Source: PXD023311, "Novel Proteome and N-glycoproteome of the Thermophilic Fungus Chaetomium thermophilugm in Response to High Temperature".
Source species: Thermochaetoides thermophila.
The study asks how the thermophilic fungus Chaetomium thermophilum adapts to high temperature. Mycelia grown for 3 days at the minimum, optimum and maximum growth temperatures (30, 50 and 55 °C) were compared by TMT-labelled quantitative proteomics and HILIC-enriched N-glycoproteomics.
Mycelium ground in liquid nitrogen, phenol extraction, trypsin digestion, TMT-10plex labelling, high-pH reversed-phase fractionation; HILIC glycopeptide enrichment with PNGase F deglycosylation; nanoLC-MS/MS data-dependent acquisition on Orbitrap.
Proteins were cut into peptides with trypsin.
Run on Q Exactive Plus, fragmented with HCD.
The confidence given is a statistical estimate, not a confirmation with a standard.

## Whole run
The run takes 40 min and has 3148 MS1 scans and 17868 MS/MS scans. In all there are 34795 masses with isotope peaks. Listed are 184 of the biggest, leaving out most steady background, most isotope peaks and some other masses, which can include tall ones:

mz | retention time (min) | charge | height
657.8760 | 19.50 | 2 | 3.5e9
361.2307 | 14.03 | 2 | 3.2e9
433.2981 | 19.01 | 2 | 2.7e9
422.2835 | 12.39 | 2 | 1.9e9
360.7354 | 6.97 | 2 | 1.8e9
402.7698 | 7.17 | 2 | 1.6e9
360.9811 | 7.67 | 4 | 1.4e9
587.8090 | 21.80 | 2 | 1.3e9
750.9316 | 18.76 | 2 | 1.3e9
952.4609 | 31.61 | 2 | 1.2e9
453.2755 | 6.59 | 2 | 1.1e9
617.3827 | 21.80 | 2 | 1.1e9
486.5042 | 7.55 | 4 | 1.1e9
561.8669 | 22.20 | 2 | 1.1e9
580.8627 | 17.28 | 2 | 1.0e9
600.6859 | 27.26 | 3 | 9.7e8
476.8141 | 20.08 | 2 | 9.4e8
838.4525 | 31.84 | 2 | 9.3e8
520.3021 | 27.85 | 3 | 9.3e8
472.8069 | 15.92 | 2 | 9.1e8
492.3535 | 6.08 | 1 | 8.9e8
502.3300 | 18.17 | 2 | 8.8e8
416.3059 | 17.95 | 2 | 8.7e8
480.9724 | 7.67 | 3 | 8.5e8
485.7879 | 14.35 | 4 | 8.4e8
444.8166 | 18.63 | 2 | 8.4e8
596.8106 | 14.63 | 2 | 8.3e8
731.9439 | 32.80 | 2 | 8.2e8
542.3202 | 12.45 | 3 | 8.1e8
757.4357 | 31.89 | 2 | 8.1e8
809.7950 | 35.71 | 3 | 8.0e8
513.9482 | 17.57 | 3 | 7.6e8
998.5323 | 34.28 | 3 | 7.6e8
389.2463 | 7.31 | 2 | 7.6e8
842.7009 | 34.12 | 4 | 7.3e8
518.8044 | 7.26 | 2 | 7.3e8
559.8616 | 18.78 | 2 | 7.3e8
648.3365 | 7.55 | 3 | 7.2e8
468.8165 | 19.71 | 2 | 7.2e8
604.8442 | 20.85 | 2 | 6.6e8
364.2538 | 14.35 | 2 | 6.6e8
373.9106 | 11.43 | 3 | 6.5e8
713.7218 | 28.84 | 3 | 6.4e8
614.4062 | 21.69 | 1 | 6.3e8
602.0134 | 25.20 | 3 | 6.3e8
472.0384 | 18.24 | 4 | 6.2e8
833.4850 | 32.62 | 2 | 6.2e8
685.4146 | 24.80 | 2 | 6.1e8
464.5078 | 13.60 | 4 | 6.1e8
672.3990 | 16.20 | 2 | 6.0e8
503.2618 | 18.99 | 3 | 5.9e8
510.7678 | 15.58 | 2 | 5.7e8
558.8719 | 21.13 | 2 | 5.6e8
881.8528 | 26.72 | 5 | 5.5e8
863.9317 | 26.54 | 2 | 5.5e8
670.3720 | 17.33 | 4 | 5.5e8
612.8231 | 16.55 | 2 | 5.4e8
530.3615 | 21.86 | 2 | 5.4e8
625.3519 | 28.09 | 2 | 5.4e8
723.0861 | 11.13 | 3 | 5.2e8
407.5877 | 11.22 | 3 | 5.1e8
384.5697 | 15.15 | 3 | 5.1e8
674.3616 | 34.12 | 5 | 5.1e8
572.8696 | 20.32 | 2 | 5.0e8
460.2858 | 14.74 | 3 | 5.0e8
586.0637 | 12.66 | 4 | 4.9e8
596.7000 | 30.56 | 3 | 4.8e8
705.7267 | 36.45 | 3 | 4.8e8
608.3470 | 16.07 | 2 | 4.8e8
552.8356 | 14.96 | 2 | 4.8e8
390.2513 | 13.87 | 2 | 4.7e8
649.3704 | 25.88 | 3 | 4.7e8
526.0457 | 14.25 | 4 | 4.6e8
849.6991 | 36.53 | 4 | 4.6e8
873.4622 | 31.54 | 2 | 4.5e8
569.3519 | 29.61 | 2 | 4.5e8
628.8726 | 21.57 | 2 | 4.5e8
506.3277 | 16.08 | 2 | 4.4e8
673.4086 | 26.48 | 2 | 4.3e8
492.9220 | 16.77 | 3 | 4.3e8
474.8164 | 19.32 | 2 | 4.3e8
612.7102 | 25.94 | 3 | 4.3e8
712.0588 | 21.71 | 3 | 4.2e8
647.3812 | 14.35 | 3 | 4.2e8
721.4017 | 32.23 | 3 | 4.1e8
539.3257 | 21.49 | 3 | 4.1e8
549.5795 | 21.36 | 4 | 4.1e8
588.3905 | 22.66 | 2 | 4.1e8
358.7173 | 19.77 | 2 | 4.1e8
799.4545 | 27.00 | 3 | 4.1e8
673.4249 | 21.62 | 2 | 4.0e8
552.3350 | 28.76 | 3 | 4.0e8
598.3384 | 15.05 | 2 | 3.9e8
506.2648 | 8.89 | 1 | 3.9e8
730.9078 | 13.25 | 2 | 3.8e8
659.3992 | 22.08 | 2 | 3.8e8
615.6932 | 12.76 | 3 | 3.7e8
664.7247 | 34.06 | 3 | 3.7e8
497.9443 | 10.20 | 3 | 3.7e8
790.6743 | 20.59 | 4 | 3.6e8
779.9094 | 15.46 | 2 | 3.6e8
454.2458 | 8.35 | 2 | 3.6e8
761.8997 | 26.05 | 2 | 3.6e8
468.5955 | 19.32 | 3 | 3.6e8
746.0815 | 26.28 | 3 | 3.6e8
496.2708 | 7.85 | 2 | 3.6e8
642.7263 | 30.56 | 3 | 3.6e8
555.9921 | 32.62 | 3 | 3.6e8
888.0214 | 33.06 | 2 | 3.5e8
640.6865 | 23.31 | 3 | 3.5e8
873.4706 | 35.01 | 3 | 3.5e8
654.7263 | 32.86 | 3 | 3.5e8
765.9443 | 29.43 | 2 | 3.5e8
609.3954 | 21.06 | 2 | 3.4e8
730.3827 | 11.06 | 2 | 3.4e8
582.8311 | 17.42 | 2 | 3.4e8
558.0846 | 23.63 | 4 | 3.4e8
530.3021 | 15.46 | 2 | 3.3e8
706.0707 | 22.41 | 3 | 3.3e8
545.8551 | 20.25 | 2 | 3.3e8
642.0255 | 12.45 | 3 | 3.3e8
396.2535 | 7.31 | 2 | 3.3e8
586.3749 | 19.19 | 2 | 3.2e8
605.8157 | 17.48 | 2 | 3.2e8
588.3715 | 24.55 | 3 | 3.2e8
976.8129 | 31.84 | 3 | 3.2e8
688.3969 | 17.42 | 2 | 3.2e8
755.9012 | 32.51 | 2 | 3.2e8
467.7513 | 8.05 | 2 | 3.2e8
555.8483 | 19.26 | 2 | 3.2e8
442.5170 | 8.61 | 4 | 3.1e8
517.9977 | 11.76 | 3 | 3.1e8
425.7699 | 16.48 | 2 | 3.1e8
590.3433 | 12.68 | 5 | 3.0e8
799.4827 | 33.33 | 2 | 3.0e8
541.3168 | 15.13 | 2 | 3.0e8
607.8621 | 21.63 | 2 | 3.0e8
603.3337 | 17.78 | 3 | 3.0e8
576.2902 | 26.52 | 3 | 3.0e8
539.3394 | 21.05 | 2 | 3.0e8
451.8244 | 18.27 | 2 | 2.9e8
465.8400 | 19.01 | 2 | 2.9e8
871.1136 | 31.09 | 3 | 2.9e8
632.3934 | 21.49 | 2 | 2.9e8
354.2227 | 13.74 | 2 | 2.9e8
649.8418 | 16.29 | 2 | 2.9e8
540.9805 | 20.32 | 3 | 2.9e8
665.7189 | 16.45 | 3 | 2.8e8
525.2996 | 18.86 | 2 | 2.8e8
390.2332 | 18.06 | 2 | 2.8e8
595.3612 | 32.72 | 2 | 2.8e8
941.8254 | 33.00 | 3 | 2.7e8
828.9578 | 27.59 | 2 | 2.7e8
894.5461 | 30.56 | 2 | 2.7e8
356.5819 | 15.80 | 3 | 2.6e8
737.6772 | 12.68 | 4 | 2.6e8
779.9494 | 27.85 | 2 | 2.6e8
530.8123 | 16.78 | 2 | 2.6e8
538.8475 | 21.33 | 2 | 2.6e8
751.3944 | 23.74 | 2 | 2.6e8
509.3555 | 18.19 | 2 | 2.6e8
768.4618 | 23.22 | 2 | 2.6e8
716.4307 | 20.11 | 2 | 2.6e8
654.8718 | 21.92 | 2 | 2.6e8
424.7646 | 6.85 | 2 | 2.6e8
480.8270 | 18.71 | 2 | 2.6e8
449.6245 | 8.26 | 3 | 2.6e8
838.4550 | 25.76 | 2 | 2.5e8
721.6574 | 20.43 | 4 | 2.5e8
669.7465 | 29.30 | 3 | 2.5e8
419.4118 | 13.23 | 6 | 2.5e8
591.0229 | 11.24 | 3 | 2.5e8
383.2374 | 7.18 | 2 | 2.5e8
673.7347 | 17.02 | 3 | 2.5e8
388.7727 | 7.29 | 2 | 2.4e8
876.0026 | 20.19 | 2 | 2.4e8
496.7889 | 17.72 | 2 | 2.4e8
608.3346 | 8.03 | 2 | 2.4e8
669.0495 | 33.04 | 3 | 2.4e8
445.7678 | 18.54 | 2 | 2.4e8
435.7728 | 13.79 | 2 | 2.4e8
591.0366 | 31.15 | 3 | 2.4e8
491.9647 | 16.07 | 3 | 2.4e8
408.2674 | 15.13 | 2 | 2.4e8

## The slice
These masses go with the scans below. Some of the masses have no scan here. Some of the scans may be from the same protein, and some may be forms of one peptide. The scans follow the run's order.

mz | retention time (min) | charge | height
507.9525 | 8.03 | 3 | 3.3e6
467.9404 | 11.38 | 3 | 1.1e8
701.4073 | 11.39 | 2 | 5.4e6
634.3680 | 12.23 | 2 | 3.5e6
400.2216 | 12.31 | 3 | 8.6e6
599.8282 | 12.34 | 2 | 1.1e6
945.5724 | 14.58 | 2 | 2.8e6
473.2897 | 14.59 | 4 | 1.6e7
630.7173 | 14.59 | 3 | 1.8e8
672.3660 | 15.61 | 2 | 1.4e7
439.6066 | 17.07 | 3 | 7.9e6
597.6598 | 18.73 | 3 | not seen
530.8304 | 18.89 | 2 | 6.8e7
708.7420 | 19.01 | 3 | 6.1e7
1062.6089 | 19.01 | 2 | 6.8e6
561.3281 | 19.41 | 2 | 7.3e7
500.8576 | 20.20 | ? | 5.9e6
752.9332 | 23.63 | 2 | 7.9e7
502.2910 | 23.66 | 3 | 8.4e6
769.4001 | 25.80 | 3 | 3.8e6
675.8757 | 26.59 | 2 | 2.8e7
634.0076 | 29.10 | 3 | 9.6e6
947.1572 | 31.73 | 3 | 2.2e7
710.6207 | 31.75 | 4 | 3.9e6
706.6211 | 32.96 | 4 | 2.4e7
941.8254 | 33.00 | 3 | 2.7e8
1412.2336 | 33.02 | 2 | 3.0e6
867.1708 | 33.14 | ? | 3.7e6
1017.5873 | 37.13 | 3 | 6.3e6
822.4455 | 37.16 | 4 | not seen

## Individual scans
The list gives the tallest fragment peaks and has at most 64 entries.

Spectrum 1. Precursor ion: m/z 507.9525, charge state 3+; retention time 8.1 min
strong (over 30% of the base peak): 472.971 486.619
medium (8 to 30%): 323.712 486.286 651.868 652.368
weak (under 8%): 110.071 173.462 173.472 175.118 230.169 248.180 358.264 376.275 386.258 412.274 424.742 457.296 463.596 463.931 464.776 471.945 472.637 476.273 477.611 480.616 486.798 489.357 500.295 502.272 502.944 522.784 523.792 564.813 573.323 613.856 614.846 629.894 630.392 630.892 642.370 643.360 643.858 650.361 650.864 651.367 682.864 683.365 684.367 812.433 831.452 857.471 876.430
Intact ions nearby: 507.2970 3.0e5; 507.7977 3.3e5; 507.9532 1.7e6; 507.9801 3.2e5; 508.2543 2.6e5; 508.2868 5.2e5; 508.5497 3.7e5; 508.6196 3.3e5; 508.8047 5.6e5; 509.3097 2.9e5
Matched peaks: -
Peptide: no reliable match

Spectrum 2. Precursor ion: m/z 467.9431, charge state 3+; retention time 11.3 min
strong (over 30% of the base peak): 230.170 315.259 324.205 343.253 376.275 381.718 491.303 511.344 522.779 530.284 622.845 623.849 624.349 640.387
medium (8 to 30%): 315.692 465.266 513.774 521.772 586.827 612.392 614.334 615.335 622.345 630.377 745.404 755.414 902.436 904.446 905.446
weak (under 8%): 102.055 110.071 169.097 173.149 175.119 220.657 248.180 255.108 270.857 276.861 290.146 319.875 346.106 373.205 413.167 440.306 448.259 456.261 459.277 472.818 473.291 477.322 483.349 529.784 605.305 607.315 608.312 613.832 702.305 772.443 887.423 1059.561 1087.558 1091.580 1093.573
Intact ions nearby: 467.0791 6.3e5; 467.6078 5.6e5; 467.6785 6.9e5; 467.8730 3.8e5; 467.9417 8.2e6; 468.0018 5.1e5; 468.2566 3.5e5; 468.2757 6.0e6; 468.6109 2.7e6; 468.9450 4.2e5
Matched peaks: E immonium = 102.055 | PA internal = 169.097 | cleaved tag = 230.170 | a1 = 315.259 | y3-NH3++ = 315.692 | y3++ = 324.205 | b1 = 343.253 | y4-NH3++ = 373.205 | y1 = 376.275 | y4++ = 381.718 | PAED internal = 413.167 | b2 = 440.306 | b6++ = 456.261 | y2-H2O = 473.291 | a3 = 483.349 | y2 = 491.303 | b3 = 511.344 | b7++ = 513.774 | y7-NH3++ = 521.772 | y7++ = 530.284 | a4 = 612.392 | y3-NH3 = 630.377 | b4 = 640.387 | y4-NH3 = 745.404 | b5 = 755.414 | y7 = 1059.561
Peptide: [TMT6plex]-LPAEDRDK[TMT6plex] [0.90]
Protein: Elongation factor 2 (CTHT_0033570, G0S5T7, Chaetomium thermophilum)

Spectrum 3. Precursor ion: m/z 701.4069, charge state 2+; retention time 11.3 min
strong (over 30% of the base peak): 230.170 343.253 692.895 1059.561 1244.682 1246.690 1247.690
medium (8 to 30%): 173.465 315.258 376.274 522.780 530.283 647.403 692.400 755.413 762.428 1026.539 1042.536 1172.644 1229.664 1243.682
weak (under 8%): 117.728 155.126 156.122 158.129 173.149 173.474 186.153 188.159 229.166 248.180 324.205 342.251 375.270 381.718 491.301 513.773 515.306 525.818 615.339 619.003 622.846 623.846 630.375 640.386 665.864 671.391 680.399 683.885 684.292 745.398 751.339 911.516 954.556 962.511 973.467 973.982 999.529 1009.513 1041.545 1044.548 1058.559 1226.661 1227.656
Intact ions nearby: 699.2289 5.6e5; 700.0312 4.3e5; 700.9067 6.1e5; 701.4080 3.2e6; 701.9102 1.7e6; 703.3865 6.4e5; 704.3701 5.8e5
The same neutral mass as scan 2, at another charge and at about the same time. Recurring here: scan 2's b4, b5, b7++, y1, y2, y4++, y7 and y7++.
Matched peaks: cleaved tag = 230.170 | a1 = 315.258 | b1 = 343.253 | y1 = 376.274 | y4++ = 381.718 | y2 = 491.301 | b7++ = 513.773 | y7++ = 530.283 | y3-NH3 = 630.375 | b4 = 640.386 | y3 = 647.403 | PAEDRD internal = 684.292 | precursor-H2O++ = 692.400 | precursor-NH3++ = 692.895 | y4-NH3 = 745.398 | b5 = 755.413 | y4 = 762.428 | b6 = 911.516 | y6 = 962.511 | b7-NH3 = 1009.513 | b7 = 1026.539 | y7-H2O = 1041.545 | y7-NH3 = 1042.536 | y7 = 1059.561
Peptide: [TMT6plex]-LPAEDRDK[TMT6plex] [0.99]
Protein: Elongation factor 2 (CTHT_0033570, G0S5T7, Chaetomium thermophilum)

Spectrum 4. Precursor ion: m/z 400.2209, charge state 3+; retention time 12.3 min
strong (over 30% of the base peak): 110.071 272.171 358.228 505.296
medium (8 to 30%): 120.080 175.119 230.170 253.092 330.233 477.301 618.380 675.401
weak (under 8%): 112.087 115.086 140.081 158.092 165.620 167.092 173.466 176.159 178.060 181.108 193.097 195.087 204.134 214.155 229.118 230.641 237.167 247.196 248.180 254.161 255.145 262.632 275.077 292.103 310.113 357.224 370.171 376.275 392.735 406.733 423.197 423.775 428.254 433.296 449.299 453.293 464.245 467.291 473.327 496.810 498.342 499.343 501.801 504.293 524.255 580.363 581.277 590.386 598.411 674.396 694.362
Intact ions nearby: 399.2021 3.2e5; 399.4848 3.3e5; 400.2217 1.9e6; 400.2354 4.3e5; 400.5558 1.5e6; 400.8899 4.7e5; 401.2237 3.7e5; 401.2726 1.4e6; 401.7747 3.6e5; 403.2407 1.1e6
Matched peaks: H immonium = 110.071 | R-NH3 immonium = 112.087 | F immonium = 120.080 | y1-NH3 = 158.092 | GH-CO internal = 167.092 | y1 = 175.119 | GH internal = 195.087 | cleaved tag = 230.170 | HD internal = 253.092 | y2-H2O = 254.161 | y2-NH3 = 255.145 | y4++ = 262.632 | y2 = 272.171 | GHD internal = 310.113 | a1 = 330.233 | b1 = 358.228 | y3-NH3 = 370.171 | b5++ = 406.733 | LGHD internal = 423.197 | b6++ = 464.245 | a2 = 477.301 | b2 = 505.296 | y4 = 524.255 | y5 = 581.277 | a3 = 590.386 | b3 = 618.380 | b4 = 675.401 | y6 = 694.362
Peptide: [TMT6plex]-QFLGHDPR [0.99]
Protein: [acyl-carrier-protein] S-malonyltransferase (CTHT_0045090, G0S9A1, Chaetomium thermophilum)

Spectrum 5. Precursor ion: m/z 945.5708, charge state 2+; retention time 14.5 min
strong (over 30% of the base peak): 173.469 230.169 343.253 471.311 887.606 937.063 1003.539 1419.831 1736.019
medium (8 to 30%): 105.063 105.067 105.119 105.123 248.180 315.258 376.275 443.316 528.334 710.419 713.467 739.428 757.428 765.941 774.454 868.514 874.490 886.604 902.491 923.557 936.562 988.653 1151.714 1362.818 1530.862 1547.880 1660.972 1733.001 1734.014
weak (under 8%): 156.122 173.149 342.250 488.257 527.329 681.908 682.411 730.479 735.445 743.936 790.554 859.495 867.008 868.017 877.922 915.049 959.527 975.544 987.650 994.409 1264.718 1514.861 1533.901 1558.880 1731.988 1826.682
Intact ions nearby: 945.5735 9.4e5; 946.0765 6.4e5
Matched peaks: cleaved tag = 230.169 | a1 = 315.258 | b1 = 343.253 | y1 = 376.275 | a2 = 443.316 | b2 = 471.311 | b3 = 528.334 | y8++ = 681.908 | y8++ iso1 = 682.411 | y9++ = 710.419 | b5 = 739.428 | y10-NH3++ = 765.941 | y10++ = 774.454 | y3 = 790.554 | y4 = 887.606 | b6 = 902.491 | precursor-H2O++ = 936.562 | precursor-NH3++ = 937.063 | a7 = 975.544 | y5 = 988.653 | b7 = 1003.539 | y6 = 1151.714 | y8 = 1362.818 | y9 = 1419.831 | b10 = 1514.861 | y10-NH3 = 1530.862 | y10 = 1547.880
Peptide: [TMT6plex]-IQGPNYTPGK[TMT6plex]K[TMT6plex] [0.99]
Protein: Elongation factor 2 (CTHT_0033570, G0S5T7, Chaetomium thermophilum)

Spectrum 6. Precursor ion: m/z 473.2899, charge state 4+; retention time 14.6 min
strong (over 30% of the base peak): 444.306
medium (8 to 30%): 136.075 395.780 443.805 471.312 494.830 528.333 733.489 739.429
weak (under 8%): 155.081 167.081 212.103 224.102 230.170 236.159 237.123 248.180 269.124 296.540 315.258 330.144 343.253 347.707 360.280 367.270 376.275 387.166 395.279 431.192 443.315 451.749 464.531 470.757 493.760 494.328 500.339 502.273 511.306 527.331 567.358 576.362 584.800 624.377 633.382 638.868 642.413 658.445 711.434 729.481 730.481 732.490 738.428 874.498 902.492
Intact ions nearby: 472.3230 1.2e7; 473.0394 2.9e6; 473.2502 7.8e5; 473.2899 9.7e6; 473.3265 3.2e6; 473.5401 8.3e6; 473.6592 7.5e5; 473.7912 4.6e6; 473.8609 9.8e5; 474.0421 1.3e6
The same neutral mass as scan 5, at another charge and at about the same time. Recurring here: that scan's b1, b2, b3, b5, b6 and y1.
Matched peaks: Y immonium = 136.075 | GP internal = 155.081 | PN internal = 212.103 | cleaved tag = 230.170 | GPN internal = 269.124 | y4+++ = 296.540 | a1 = 315.258 | b1 = 343.253 | y2++ = 367.270 | y1 = 376.275 | y3++ = 395.780 | a2 = 443.315 | y4++ = 444.306 | b2 = 471.312 | y5++ = 494.830 | a3 = 500.339 | b3-NH3 = 511.306 | b3 = 528.333 | y6-H2O++ = 567.358 | y6++ = 576.362 | y7-H2O++ = 624.377 | y7++ = 633.382 | a5 = 711.434 | b5 = 739.429 | a6 = 874.498 | b6 = 902.492
Peptide: [TMT6plex]-IQGPNYTPGK[TMT6plex]K[TMT6plex] [0.99]
Protein: Elongation factor 2 (CTHT_0033570, G0S5T7, Chaetomium thermophilum)

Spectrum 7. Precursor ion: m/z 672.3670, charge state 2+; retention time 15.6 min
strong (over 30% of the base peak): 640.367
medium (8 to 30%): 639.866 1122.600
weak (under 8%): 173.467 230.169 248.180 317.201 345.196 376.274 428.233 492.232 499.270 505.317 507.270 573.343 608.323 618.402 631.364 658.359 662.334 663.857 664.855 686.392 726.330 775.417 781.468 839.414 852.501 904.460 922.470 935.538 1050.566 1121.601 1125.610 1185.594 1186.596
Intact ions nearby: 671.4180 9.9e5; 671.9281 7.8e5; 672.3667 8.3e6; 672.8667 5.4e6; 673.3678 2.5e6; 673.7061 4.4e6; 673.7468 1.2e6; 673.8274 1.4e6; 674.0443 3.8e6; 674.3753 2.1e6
Matched peaks: cleaved tag = 230.169 | a1 = 317.201 | b1 = 345.196 | y1 = 376.274 | b2-CH4SO = 428.233 | b2 = 492.232 | b3-CH4SO = 499.270 | y2 = 505.317 | y3 = 618.402 | precursor-CH4SO++ = 640.367 | b4-CH4SO = 662.334 | precursor-NH3++ = 663.857 | b4 = 726.330 | b5-CH4SO = 775.417 | y4 = 781.468 | b5 = 839.414 | y5 = 852.501 | b6-CH4SO = 904.460 | y6-CH4SO = 935.538
Peptide: [TMT6plex]-DM[Oxidation]AYIEK[TMT6plex] [0.90]
Protein: homocitrate synthase (CTHT_0044760, G0S969, Chaetomium thermophilum)

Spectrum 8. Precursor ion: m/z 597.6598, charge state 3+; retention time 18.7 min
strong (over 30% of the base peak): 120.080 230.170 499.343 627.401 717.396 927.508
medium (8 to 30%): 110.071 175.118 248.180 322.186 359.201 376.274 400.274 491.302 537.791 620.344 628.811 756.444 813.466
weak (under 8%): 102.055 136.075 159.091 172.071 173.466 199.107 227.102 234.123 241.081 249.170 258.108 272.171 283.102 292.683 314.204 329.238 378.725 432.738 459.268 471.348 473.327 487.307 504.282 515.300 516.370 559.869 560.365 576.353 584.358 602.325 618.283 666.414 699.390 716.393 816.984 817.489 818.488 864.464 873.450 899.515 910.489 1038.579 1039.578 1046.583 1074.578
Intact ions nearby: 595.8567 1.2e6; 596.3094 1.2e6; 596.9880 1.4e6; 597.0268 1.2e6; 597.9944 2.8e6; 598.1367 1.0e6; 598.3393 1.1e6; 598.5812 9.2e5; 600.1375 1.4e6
Matched peaks: -
Peptide: not identified

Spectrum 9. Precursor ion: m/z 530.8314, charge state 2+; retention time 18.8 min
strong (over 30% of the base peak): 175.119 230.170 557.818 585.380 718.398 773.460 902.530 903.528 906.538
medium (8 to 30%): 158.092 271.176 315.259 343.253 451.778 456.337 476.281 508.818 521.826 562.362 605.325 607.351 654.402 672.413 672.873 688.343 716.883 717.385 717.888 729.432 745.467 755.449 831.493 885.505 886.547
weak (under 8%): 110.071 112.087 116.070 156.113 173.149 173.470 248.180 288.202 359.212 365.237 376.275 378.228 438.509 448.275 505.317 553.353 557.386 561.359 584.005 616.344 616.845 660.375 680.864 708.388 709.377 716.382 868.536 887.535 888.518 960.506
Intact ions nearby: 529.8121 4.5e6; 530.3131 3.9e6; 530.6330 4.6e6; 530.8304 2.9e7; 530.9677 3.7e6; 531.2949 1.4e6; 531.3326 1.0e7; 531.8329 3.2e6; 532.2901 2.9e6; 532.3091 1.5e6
Matched peaks: R-NH3 immonium = 112.087 | y1-NH3 = 158.092 | y1 = 175.119 | cleaved tag = 230.170 | y2-NH3 = 271.176 | y2 = 288.202 | a1 = 315.259 | b1 = 343.253 | b2 = 456.337 | y4 = 476.281 | precursor-H2O++ = 521.826 | a3 = 557.386 | b3 = 585.380 | y5 = 605.325 | b4-H2O = 654.402 | b4 = 672.413 | a5 = 745.467 | b5-H2O = 755.449 | b5 = 773.460 | b6-H2O = 868.536 | b6 = 886.547
Peptide: [TMT6plex]-IIESTLR [0.98]
Protein: homocitrate synthase (CTHT_0044760, G0S969, Chaetomium thermophilum)

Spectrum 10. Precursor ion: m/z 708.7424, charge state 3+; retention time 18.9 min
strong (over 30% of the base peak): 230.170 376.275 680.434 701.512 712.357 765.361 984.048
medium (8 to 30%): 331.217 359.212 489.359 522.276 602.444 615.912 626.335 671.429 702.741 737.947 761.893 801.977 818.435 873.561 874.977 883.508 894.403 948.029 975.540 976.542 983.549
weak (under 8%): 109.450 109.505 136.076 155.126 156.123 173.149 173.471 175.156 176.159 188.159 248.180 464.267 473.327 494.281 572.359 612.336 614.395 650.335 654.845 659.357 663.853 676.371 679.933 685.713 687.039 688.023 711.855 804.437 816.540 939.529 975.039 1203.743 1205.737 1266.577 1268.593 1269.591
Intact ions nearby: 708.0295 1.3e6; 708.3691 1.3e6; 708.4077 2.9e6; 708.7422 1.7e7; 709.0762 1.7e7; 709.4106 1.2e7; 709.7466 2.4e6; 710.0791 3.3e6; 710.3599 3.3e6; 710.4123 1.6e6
Matched peaks: Y immonium = 136.076 | cleaved tag = 230.170 | a1 = 331.217 | b1 = 359.212 | y1 = 376.275 | y2 = 489.359 | a2 = 494.281 | b2 = 522.276 | y3 = 602.444 | y7++ = 615.912 | b6++ = 626.335 | b3 = 650.335 | b7++ = 654.845 | DEK[TMT6plex]G internal = 659.357 | y8-H2O++ = 671.429 | y8++ = 680.434 | y4 = 701.512 | precursor-H2O+++ = 702.741 | b8++ = 712.357 | y9++ = 737.947 | b9++ = 761.893 | b4 = 765.361 | y10++ = 801.977 | y5 = 816.540 | b10++ = 818.435 | y6 = 873.561 | b11++ = 874.977 | y11++ = 883.508 | b5 = 894.403
Peptide: [TMT6plex]-EYQDEK[TMT6plex]GDVILK[TMT6plex] [0.99]
Protein: Eukaryotic translation initiation factor 1A (CTHT_0012590, G0S174, Chaetomium thermophilum)

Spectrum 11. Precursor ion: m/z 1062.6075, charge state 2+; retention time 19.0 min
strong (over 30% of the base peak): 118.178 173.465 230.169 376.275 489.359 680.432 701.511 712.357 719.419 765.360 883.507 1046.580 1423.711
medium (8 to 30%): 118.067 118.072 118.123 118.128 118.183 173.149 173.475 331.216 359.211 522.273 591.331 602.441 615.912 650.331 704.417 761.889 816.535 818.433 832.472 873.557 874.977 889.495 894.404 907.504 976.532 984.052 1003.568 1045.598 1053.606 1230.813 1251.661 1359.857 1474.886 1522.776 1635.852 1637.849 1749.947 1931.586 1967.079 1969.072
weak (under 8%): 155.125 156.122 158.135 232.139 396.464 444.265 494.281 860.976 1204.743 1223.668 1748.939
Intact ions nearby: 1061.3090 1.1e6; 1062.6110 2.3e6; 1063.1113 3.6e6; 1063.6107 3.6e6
The same neutral mass as scan 10, in a different charge state and at about the same time. Shared peaks include scan 10's y2, y3, y4, y5, y6, y7++, y8++ and y11++.
Matched peaks: cleaved tag = 230.169 | a1 = 331.216 | b1 = 359.211 | y1 = 376.275 | y2 = 489.359 | a2 = 494.281 | b2 = 522.273 | y3 = 602.441 | y7++ = 615.912 | b3 = 650.331 | y8++ = 680.432 | y4 = 701.511 | b8++ = 712.357 | b9++ = 761.889 | b4 = 765.360 | y5 = 816.535 | b10++ = 818.433 | y6 = 873.557 | b11++ = 874.977 | y11++ = 883.507 | b5 = 894.404 | precursor-H2O++ = 1053.606 | a6 = 1223.668 | y7 = 1230.813 | b6 = 1251.661 | y8 = 1359.857 | b8 = 1423.711 | y9 = 1474.886 | b9 = 1522.776 | b10 = 1635.852 | b11 = 1748.939 | b11 iso1 = 1749.947
Peptide: [TMT6plex]-EYQDEK[TMT6plex]GDVILK[TMT6plex] [0.99]
Protein: Eukaryotic translation initiation factor 1A (CTHT_0012590, G0S174, Chaetomium thermophilum)

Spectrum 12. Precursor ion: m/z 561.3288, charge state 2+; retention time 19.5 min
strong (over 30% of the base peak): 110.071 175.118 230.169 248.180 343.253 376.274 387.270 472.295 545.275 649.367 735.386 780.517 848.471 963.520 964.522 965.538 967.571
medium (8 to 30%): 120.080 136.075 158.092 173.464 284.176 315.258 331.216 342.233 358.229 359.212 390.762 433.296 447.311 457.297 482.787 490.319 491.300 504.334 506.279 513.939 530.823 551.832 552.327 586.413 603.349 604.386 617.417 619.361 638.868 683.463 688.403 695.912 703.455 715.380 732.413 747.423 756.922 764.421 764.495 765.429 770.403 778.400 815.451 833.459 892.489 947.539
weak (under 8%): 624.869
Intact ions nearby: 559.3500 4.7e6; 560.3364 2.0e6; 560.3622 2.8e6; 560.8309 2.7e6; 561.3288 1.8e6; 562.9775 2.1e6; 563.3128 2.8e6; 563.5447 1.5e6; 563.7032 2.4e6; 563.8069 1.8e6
Matched peaks: Y immonium = 136.075 | y1-NH3 = 158.092 | y1 = 175.118 | cleaved tag = 230.169 | b1 = 358.229 | y3 = 387.270 | b2 = 457.297 | precursor-H2O++ = 552.327 | b4 = 735.386 | b5 = 848.471 | b6 = 947.539
Peptide: [TMT6plex]-QVYDLVR [0.95]
Protein: homocitrate synthase (CTHT_0044760, G0S969, Chaetomium thermophilum)

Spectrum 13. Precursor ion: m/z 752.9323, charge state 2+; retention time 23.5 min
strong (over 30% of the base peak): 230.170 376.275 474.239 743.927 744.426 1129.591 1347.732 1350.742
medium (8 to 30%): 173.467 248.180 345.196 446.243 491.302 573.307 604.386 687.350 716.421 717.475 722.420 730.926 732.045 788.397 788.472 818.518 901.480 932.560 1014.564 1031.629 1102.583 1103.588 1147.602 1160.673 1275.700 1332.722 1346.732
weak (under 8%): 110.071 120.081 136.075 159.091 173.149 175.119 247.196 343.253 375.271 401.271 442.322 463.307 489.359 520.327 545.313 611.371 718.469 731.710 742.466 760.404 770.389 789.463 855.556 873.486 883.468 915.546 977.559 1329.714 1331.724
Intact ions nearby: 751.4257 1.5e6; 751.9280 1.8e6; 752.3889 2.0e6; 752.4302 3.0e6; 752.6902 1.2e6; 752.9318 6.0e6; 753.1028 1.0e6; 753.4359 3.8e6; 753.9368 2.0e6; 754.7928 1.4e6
Matched peaks: cleaved tag = 230.170 | b1 = 345.196 | y1 = 376.275 | a2 = 446.243 | b2 = 474.239 | y2 = 491.302 | a3 = 545.313 | b3 = 573.307 | y3 = 604.386 | b4 = 687.350 | y4 = 717.475 | precursor-H2O++ = 743.927 | precursor-NH3++ = 744.426 | a5 = 760.404 | b5-H2O = 770.389 | b5 = 788.397 | y5 = 818.518 | a6 = 873.486 | b6-H2O = 883.468 | b6 = 901.480 | y6 = 932.560 | b7 = 1014.564 | y7 = 1031.629 | b8 = 1129.591 | y8 = 1160.673
Peptide: [TMT6plex]-DEVNTLLDK[TMT6plex] [0.99]
Protein: Elongation factor 2 (CTHT_0033570, G0S5T7, Chaetomium thermophilum)

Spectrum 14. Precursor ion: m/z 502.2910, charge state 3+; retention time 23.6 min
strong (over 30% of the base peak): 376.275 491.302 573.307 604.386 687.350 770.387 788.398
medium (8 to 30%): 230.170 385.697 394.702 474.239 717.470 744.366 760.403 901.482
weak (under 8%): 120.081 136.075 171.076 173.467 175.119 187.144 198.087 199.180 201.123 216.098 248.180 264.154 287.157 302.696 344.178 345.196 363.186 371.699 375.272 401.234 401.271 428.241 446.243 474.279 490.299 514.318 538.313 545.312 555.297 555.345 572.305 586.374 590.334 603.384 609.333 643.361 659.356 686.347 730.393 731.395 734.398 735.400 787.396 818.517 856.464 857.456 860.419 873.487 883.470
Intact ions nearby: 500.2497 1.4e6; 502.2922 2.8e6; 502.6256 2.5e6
The same neutral mass as scan 13, in a different charge state and at about the same time. Recurring here: that scan's b4, b5, b6, y1, y2, y3, y4 and y5.
Matched peaks: NT-H2O internal = 198.087 | NT internal = 216.098 | cleaved tag = 230.170 | y3++ = 302.696 | b1 = 345.196 | y1 = 376.275 | a2 = 446.243 | b2 = 474.239 | y2-NH3 = 474.279 | y2 = 491.302 | a3 = 545.312 | b3-H2O = 555.297 | b3 = 573.307 | y3-H2O = 586.374 | y3 = 604.386 | a4 = 659.356 | b4 = 687.350 | y4 = 717.470 | a5 = 760.403 | b5-H2O = 770.387 | b5 = 788.398 | y5 = 818.517 | a6 = 873.487 | b6-H2O = 883.470 | b6 = 901.482
Peptide: [TMT6plex]-DEVNTLLDK[TMT6plex] [0.99]
Protein: Elongation factor 2 (CTHT_0033570, G0S5T7, Chaetomium thermophilum)
Likely co-fragmented peptide: [TMT6plex]-NGLESYAYSLR [z=3] - y1 = 175.119 | b2 = 401.234 | b3 = 514.318 | y5 = 609.333 | b4 = 643.361 | b5 = 730.393

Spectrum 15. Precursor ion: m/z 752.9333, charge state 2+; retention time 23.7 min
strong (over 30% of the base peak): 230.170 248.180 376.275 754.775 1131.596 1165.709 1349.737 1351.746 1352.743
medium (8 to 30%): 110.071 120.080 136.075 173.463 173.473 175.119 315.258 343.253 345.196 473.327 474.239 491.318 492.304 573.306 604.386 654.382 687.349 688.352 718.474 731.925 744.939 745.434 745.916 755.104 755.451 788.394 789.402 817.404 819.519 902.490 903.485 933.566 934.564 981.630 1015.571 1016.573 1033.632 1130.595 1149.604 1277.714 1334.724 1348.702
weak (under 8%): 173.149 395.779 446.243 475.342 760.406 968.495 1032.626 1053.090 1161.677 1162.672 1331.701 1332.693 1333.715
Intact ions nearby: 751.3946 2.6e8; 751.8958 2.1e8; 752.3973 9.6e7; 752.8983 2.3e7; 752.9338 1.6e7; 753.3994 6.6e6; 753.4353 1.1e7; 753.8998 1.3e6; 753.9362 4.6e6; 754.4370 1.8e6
The same neutral mass as scan 14, at another charge and at about the same time. The peaks in common include scan 14's b1, b2, b3, b4, b5, y1 and y3.
Matched peaks: cleaved tag = 230.170 | b1 = 345.196 | y1 = 376.275 | a2 = 446.243 | b2 = 474.239 | b3 = 573.306 | y3 = 604.386 | b4 = 687.349 | a5 = 760.406 | b5 = 788.394
Peptide: [TMT6plex]-DEVNTLLDK[TMT6plex] [0.90]
Protein: Elongation factor 2 (CTHT_0033570, G0S5T7, Chaetomium thermophilum)

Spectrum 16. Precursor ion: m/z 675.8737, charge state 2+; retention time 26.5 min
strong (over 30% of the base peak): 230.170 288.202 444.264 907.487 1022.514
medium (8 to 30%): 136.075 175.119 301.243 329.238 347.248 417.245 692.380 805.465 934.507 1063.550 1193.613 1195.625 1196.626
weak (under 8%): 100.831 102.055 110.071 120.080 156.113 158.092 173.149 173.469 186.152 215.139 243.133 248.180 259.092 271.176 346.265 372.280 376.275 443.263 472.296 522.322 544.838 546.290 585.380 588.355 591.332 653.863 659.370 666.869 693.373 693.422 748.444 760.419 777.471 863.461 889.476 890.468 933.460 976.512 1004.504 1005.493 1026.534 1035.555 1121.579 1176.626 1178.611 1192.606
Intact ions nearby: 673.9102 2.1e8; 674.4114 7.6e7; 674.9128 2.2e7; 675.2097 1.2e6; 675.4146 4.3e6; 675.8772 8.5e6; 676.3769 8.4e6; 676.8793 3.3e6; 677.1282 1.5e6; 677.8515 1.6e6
Matched peaks: E immonium = 102.055 | F immonium = 120.080 | y1-NH3 = 158.092 | y1 = 175.119 | TI internal = 215.139 | cleaved tag = 230.170 | IE internal = 243.133 | EE internal = 259.092 | y2-NH3 = 271.176 | y2 = 288.202 | a1 = 301.243 | b1 = 329.238 | y3 = 417.245 | b2 = 444.264 | y4 = 546.290 | b3 = 591.332 | y5 = 659.370 | precursor-H2O++ = 666.869 | b4 = 692.380 | y6 = 760.419 | a5 = 777.471 | b5 = 805.465 | y7-H2O = 889.476 | y7-NH3 = 890.468 | y7 = 907.487 | b6 = 934.507 | y8-H2O = 1004.504 | y8-NH3 = 1005.493 | y8 = 1022.514 | a7 = 1035.555 | b7 = 1063.550 | b8 = 1176.626
Peptide: [TMT6plex]-VN[Deamidated]FTIEEIR [0.99]
Protein: Elongation factor 2 (CTHT_0033570, G0S5T7, Chaetomium thermophilum)

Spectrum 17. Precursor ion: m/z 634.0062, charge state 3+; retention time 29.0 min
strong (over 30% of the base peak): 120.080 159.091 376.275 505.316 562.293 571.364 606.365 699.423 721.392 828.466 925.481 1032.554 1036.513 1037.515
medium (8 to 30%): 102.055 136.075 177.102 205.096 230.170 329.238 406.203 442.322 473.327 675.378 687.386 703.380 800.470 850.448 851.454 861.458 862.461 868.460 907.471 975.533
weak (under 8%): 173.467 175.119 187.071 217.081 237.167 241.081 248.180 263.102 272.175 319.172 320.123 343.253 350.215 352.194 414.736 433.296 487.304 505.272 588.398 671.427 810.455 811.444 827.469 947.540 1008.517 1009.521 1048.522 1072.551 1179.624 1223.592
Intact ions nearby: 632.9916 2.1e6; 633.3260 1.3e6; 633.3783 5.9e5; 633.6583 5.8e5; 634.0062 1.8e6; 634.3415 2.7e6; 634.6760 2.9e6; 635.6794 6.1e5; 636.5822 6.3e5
Matched peaks: E immonium = 102.055 | F immonium = 120.080 | FG-CO internal = 177.102 | FG internal = 205.096 | DT internal = 217.081 | cleaved tag = 230.170 | FD internal = 263.102 | GFD internal = 320.123 | b1 = 329.238 | y4-H2O++ = 352.194 | y1 = 376.275 | b2 = 442.322 | y2-H2O = 487.304 | y2 = 505.316 | b3 = 571.364 | y3 = 606.365 | a4 = 671.427 | b4 = 699.423 | y4-H2O = 703.380 | y4 = 721.392 | a5 = 800.470 | b5-H2O = 810.455 | b5-NH3 = 811.444 | b5 = 828.466 | y5-H2O = 850.448 | y5-H2O iso1 = 851.454 | y5 = 868.460 | y6-H2O = 907.471 | y6 = 925.481 | a6 = 947.540 | b6 = 975.533 | b7 = 1032.554 | y7 = 1072.551 | b8 = 1179.624
Peptide: [TMT6plex]-VLEQEFGFDTEK[TMT6plex] [0.99]
Protein: [acyl-carrier-protein] S-malonyltransferase (CTHT_0045090, G0S9A1, Chaetomium thermophilum)

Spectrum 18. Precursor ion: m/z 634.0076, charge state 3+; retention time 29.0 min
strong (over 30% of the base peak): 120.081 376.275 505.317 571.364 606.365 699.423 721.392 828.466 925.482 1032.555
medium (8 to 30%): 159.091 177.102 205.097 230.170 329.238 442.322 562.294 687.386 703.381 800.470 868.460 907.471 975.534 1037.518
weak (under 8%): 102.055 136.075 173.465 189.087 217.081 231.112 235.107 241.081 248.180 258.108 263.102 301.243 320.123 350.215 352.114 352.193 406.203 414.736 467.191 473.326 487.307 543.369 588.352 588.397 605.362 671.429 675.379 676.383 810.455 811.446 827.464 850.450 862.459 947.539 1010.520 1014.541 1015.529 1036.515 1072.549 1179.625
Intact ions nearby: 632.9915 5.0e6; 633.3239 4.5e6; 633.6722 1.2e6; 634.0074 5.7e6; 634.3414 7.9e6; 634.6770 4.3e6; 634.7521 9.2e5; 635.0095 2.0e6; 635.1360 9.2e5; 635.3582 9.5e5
The same precursor as scan 17 and at about the same time. Recurring here: scan 17's b8, y1, y2, y3, y4, y5, y6 and y7.
Matched peaks: E immonium = 102.055 | F immonium = 120.081 | FG-CO internal = 177.102 | DT-CO internal = 189.087 | FG internal = 205.097 | DT internal = 217.081 | cleaved tag = 230.170 | FD-CO internal = 235.107 | EQ internal = 258.108 | FD internal = 263.102 | a1 = 301.243 | GFD internal = 320.123 | b1 = 329.238 | y4-H2O++ = 352.193 | y1 = 376.275 | b2 = 442.322 | FGFD internal = 467.191 | y2-H2O = 487.307 | y2 = 505.317 | a3 = 543.369 | b3 = 571.364 | y3-H2O = 588.352 | y3 = 606.365 | a4 = 671.429 | b4 = 699.423 | y4-H2O = 703.381 | y4 = 721.392 | a5 = 800.470 | b5-H2O = 810.455 | b5-NH3 = 811.446 | b5 = 828.466 | y5-H2O = 850.450 | y5 = 868.460 | y6-H2O = 907.471 | y6 = 925.482 | a6 = 947.539 | b6 = 975.534 | b7-H2O = 1014.541 | b7-NH3 = 1015.529 | b7 = 1032.555 | y7 = 1072.549 | b8 = 1179.625
Peptide: [TMT6plex]-VLEQEFGFDTEK[TMT6plex] [0.99]
Protein: [acyl-carrier-protein] S-malonyltransferase (CTHT_0045090, G0S9A1, Chaetomium thermophilum)

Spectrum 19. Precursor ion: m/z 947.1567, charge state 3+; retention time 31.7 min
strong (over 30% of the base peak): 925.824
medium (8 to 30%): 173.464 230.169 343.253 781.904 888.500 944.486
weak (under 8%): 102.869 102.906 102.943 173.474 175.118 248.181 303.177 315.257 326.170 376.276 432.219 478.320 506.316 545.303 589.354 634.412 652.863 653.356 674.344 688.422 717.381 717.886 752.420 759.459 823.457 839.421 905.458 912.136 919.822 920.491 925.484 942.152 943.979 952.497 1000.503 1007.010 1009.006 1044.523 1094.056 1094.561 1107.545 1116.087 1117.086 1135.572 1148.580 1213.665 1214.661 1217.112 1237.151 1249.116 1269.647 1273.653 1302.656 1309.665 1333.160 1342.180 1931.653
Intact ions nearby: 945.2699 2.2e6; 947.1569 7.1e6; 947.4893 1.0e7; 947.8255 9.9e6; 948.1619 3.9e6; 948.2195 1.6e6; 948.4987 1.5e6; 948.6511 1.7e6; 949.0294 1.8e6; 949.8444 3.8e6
Matched peaks: y1 = 175.118 | cleaved tag = 230.169 | y3 = 303.177 | a1 = 315.257 | PLD internal = 326.170 | b1 = 343.253 | y4 = 432.219 | a2 = 478.320 | b2 = 506.316 | y5 = 545.303 | b3-CH4SO = 589.354 | y9++ = 652.863 | b3 = 653.356 | y6 = 674.344 | b4-CH4SO = 688.422 | y10++ = 717.381 | y10++ iso1 = 717.886 | b4 = 752.420 | b5-CH4SO = 759.459 | y11++ = 781.904 | b5 = 823.457 | y12++ = 839.421 | b6-CH4SO = 888.500 | precursor-CH4SO+++ = 925.824 | y14++ = 944.486 | b6 = 952.497 | y15-NH3++ = 1000.503 | y15++ = 1009.006 | y16++ = 1044.523 | y17++ = 1094.056 | y17++ iso1 = 1094.561 | b9-CH4SO = 1213.665 | b9-CH4SO iso1 = 1214.661 | y19-CH4SO++ = 1217.112 | y19++ = 1249.116
Peptide: [TMT6plex]-LYM[Oxidation]VAEPLDEELC[Carbamidomethyl]K[TMT6plex]EIEAGR [0.99]
Protein: Elongation factor 2 (CTHT_0033570, G0S5T7, Chaetomium thermophilum)

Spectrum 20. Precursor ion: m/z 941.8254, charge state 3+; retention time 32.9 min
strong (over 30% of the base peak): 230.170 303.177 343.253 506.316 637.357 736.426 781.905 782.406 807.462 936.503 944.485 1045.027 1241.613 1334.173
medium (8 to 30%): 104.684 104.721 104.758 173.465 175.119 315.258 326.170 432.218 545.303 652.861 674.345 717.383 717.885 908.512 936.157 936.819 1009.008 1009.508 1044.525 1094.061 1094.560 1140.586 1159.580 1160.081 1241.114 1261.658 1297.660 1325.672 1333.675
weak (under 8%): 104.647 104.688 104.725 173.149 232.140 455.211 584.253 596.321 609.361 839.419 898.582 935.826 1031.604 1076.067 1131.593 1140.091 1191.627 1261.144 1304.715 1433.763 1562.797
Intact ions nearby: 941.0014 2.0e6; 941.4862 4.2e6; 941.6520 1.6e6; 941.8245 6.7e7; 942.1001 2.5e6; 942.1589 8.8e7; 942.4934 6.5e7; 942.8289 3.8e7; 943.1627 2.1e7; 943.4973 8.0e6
Against scan 19, the neutral mass is about 15.99 Da lighter. Shared peaks include scan 19's y9++, y10++, y11++, y12++, y14++, y15++, y16++ and y17++. Moved by the same mass, divided by the ion's charge: scan 19's b3 to 637.357, b4 to 736.426, b5 to 807.462, b6 to 936.503, y19++ to 1241.114.
Matched peaks: y1 = 175.119 | cleaved tag = 230.170 | y2 = 232.140 | y3 = 303.177 | a1 = 315.258 | PLD internal = 326.170 | b1 = 343.253 | y4 = 432.218 | EPLD internal = 455.211 | b2 = 506.316 | y5 = 545.303 | PLDEE internal = 584.253 | y8++ = 596.321 | a3 = 609.361 | b3 = 637.357 | y9++ = 652.861 | y6 = 674.345 | y10++ = 717.383 | y10++ iso1 = 717.885 | b4 = 736.426 | y11++ = 781.905 | y11++ iso1 = 782.406 | b5 = 807.462 | y12++ = 839.419 | a6 = 908.512 | precursor-H2O+++ = 935.826 | precursor-NH3+++ = 936.157 | b6 = 936.503 | y14++ = 944.485 | y15++ = 1009.008 | y15++ iso1 = 1009.508 | y7 = 1031.604 | y16++ = 1044.525 | y16++ iso1 = 1045.027 | y17++ = 1094.061 | y17++ iso1 = 1094.560 | b15++ = 1140.091 | b15++ iso1 = 1140.586 | y18++ = 1159.580 | y18++ iso1 = 1160.081 | y8 = 1191.627 | y19++ = 1241.114 | y19++ iso1 = 1241.613 | b17++ = 1261.144 | b9 = 1261.658 | y9 = 1304.715 | y10 = 1433.763 | y11 = 1562.797
Peptide: [TMT6plex]-LYMVAEPLDEELC[Carbamidomethyl]K[TMT6plex]EIEAGR [0.99]
Protein: Elongation factor 2 (CTHT_0033570, G0S5T7, Chaetomium thermophilum)

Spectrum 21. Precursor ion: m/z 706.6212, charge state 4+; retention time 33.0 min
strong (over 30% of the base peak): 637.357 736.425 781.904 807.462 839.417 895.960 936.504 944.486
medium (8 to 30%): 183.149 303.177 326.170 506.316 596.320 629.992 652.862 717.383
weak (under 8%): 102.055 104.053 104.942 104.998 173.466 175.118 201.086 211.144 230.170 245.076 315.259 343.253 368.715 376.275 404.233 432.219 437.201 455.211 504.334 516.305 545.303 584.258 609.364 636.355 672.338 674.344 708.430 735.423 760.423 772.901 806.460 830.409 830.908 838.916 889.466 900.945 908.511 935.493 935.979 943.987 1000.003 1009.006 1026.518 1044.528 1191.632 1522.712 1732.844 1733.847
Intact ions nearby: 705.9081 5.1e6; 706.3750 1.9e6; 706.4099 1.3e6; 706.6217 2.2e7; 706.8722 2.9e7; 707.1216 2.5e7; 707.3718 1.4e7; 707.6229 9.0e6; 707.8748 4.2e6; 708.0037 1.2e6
Same neutral mass as scan 20, in a different charge state and at about the same time. Shared peaks include that scan's y8++, y9++, y10++, y11++, y12++, y14++, y15++ and y16++.
Matched peaks: E immonium = 102.055 | M immonium = 104.053 | y1 = 175.118 | PL-CO internal = 183.149 | AE internal = 201.086 | PL internal = 211.144 | cleaved tag = 230.170 | DE internal = 245.076 | y3 = 303.177 | a1 = 315.259 | PLD internal = 326.170 | b1 = 343.253 | y4 = 432.219 | EPLD internal = 455.211 | b2 = 506.316 | y7++ = 516.305 | y5 = 545.303 | PLDEE internal = 584.258 | y8++ = 596.320 | a3 = 609.364 | y14+++ = 629.992 | b3 = 637.357 | y9++ = 652.862 | y6 = 674.344 | a4 = 708.430 | y10++ = 717.383 | b4 = 736.425 | ELC[Carbamidomethyl]K[TMT6plex] internal = 760.423 | y11-H2O++ = 772.901 | y11++ = 781.904 | b5 = 807.462 | y12-H2O++ = 830.409 | y12-NH3++ = 830.908 | y12++ = 839.417 | y13++ = 895.960 | a6 = 908.511 | y14-NH3++ = 935.979 | b6 = 936.504 | y14++ = 944.486 | y15-H2O++ = 1000.003 | y15++ = 1009.006 | y16++ = 1044.528 | y8 = 1191.632
Peptide: [TMT6plex]-LYMVAEPLDEELC[Carbamidomethyl]K[TMT6plex]EIEAGR [0.99]
Protein: Elongation factor 2 (CTHT_0033570, G0S5T7, Chaetomium thermophilum)

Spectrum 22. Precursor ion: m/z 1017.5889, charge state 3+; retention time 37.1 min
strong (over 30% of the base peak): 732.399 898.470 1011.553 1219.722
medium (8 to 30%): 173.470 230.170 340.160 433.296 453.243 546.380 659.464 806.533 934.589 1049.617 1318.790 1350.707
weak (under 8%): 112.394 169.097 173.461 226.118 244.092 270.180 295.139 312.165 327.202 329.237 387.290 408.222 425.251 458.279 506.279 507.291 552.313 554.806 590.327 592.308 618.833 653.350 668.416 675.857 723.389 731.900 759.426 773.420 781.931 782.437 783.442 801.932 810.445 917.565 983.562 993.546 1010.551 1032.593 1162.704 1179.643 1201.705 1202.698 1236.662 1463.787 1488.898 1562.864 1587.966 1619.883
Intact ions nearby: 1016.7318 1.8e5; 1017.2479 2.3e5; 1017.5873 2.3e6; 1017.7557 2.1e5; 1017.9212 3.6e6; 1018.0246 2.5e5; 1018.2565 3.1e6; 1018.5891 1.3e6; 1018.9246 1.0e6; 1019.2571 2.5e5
Matched peaks: -
Peptide: none found

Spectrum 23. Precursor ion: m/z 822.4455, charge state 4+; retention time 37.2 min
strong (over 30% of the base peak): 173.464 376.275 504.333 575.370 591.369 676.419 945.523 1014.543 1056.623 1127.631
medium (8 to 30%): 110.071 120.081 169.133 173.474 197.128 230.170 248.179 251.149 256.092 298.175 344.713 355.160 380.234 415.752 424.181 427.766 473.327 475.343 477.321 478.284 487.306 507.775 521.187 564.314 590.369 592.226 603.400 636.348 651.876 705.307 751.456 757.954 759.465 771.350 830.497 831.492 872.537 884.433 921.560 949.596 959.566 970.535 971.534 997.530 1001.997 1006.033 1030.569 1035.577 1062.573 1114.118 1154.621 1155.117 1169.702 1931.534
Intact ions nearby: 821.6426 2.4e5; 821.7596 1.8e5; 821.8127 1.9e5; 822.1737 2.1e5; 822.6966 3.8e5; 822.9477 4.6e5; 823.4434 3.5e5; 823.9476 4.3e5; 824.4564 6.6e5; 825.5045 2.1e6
Matched peaks: H immonium = 110.071 | F immonium = 120.081 | PV-CO internal = 169.133 | PV internal = 197.128 | cleaved tag = 230.170 | LH internal = 251.149 | LPS internal = 298.175 | PAAD internal = 355.160 | y1 = 376.275 | y6-H2O++ = 427.766 | ILHL internal = 477.321 | b2 = 478.284 | y2-NH3 = 487.306 | y2 = 504.333 | y3 = 575.370 | b3 = 591.369 | y4 = 676.419 | b5 = 759.465 | b6 = 830.497 | y6 = 872.537 | b7 = 945.523 | y7 = 959.566 | y8 = 1056.623 | y9 = 1169.702
Peptide: [TMT6plex]-TFLPAADC[Carbamidomethyl]LLEM[Oxidation]M[Oxidation]ILHLPSPVTAQK[TMT6plex] [0.98]
Protein: Elongation factor 2 (CTHT_0033570, G0S5T7, Chaetomium thermophilum)

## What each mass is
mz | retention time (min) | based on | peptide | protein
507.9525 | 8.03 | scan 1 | not assigned | -
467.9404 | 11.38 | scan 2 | [TMT6plex]-LPAEDRDK[TMT6plex] | Elongation factor 2 (G0S5T7)
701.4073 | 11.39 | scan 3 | [TMT6plex]-LPAEDRDK[TMT6plex] | Elongation factor 2 (G0S5T7)
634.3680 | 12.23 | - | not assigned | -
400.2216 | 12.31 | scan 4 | [TMT6plex]-QFLGHDPR | [acyl-carrier-protein] S-malonyltransferase (G0S9A1)
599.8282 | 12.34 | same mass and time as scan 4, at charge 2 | [TMT6plex]-QFLGHDPR | [acyl-carrier-protein] S-malonyltransferase (G0S9A1)
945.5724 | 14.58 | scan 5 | [TMT6plex]-IQGPNYTPGK[TMT6plex]K[TMT6plex] | Elongation factor 2 (G0S5T7)
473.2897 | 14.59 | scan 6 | [TMT6plex]-IQGPNYTPGK[TMT6plex]K[TMT6plex] | Elongation factor 2 (G0S5T7)
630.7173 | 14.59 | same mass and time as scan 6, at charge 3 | [TMT6plex]-IQGPNYTPGK[TMT6plex]K[TMT6plex] | Elongation factor 2 (G0S5T7)
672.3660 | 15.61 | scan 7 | [TMT6plex]-DM[Oxidation]AYIEK[TMT6plex] | homocitrate synthase (G0S969)
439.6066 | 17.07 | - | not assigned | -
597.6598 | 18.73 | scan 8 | not assigned | -
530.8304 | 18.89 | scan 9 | [TMT6plex]-IIESTLR | homocitrate synthase (G0S969)
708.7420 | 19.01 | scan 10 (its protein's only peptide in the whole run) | [TMT6plex]-EYQDEK[TMT6plex]GDVILK[TMT6plex] | Eukaryotic translation initiation factor 1A (G0S174) (rests on one peptide)
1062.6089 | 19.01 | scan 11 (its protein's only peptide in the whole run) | [TMT6plex]-EYQDEK[TMT6plex]GDVILK[TMT6plex] | Eukaryotic translation initiation factor 1A (G0S174) (rests on one peptide)
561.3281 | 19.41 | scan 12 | [TMT6plex]-QVYDLVR | homocitrate synthase (G0S969)
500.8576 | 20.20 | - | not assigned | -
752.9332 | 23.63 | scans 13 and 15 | [TMT6plex]-DEVNTLLDK[TMT6plex] | Elongation factor 2 (G0S5T7)
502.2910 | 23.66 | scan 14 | [TMT6plex]-DEVNTLLDK[TMT6plex] | Elongation factor 2 (G0S5T7)
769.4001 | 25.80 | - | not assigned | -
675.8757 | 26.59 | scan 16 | [TMT6plex]-VN[Deamidated]FTIEEIR | Elongation factor 2 (G0S5T7)
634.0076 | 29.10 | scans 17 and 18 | [TMT6plex]-VLEQEFGFDTEK[TMT6plex] | [acyl-carrier-protein] S-malonyltransferase (G0S9A1)
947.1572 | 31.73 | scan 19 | [TMT6plex]-LYM[Oxidation]VAEPLDEELC[Carbamidomethyl]K[TMT6plex]EIEAGR | Elongation factor 2 (G0S5T7)
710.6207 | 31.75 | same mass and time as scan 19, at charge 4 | [TMT6plex]-LYM[Oxidation]VAEPLDEELC[Carbamidomethyl]K[TMT6plex]EIEAGR | Elongation factor 2 (G0S5T7)
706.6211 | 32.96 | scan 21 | [TMT6plex]-LYMVAEPLDEELC[Carbamidomethyl]K[TMT6plex]EIEAGR | Elongation factor 2 (G0S5T7)
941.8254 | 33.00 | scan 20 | [TMT6plex]-LYMVAEPLDEELC[Carbamidomethyl]K[TMT6plex]EIEAGR | Elongation factor 2 (G0S5T7)
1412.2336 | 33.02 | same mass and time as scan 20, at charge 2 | [TMT6plex]-LYMVAEPLDEELC[Carbamidomethyl]K[TMT6plex]EIEAGR | Elongation factor 2 (G0S5T7)
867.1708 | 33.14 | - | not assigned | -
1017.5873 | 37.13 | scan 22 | not assigned | -
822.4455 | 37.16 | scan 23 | [TMT6plex]-TFLPAADC[Carbamidomethyl]LLEM[Oxidation]M[Oxidation]ILHLPSPVTAQK[TMT6plex] | Elongation factor 2 (G0S5T7)

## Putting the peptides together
- Scans 2, 3, 5, 6, 13, 14, 15, 16, 19, 20, 21 and 23: 6 peptides of Elongation factor 2 (CTHT_0033570, G0S5T7, Chaetomium thermophilum). These scans cover residues 2-10, 296-304, 309-316, 328-352, 415-425 and 588-607 of its 845 residues.
- Scans 4, 17 and 18: 2 peptides of [acyl-carrier-protein] S-malonyltransferase (CTHT_0045090, G0S9A1, Chaetomium thermophilum). These scans cover residues 129-140 and 271-278 of its 431 residues.
- Scans 7, 9 and 12: 3 peptides of homocitrate synthase (CTHT_0044760, G0S969, Chaetomium thermophilum). These scans cover residues 41-47, 144-150 and 209-215 of its 437 residues.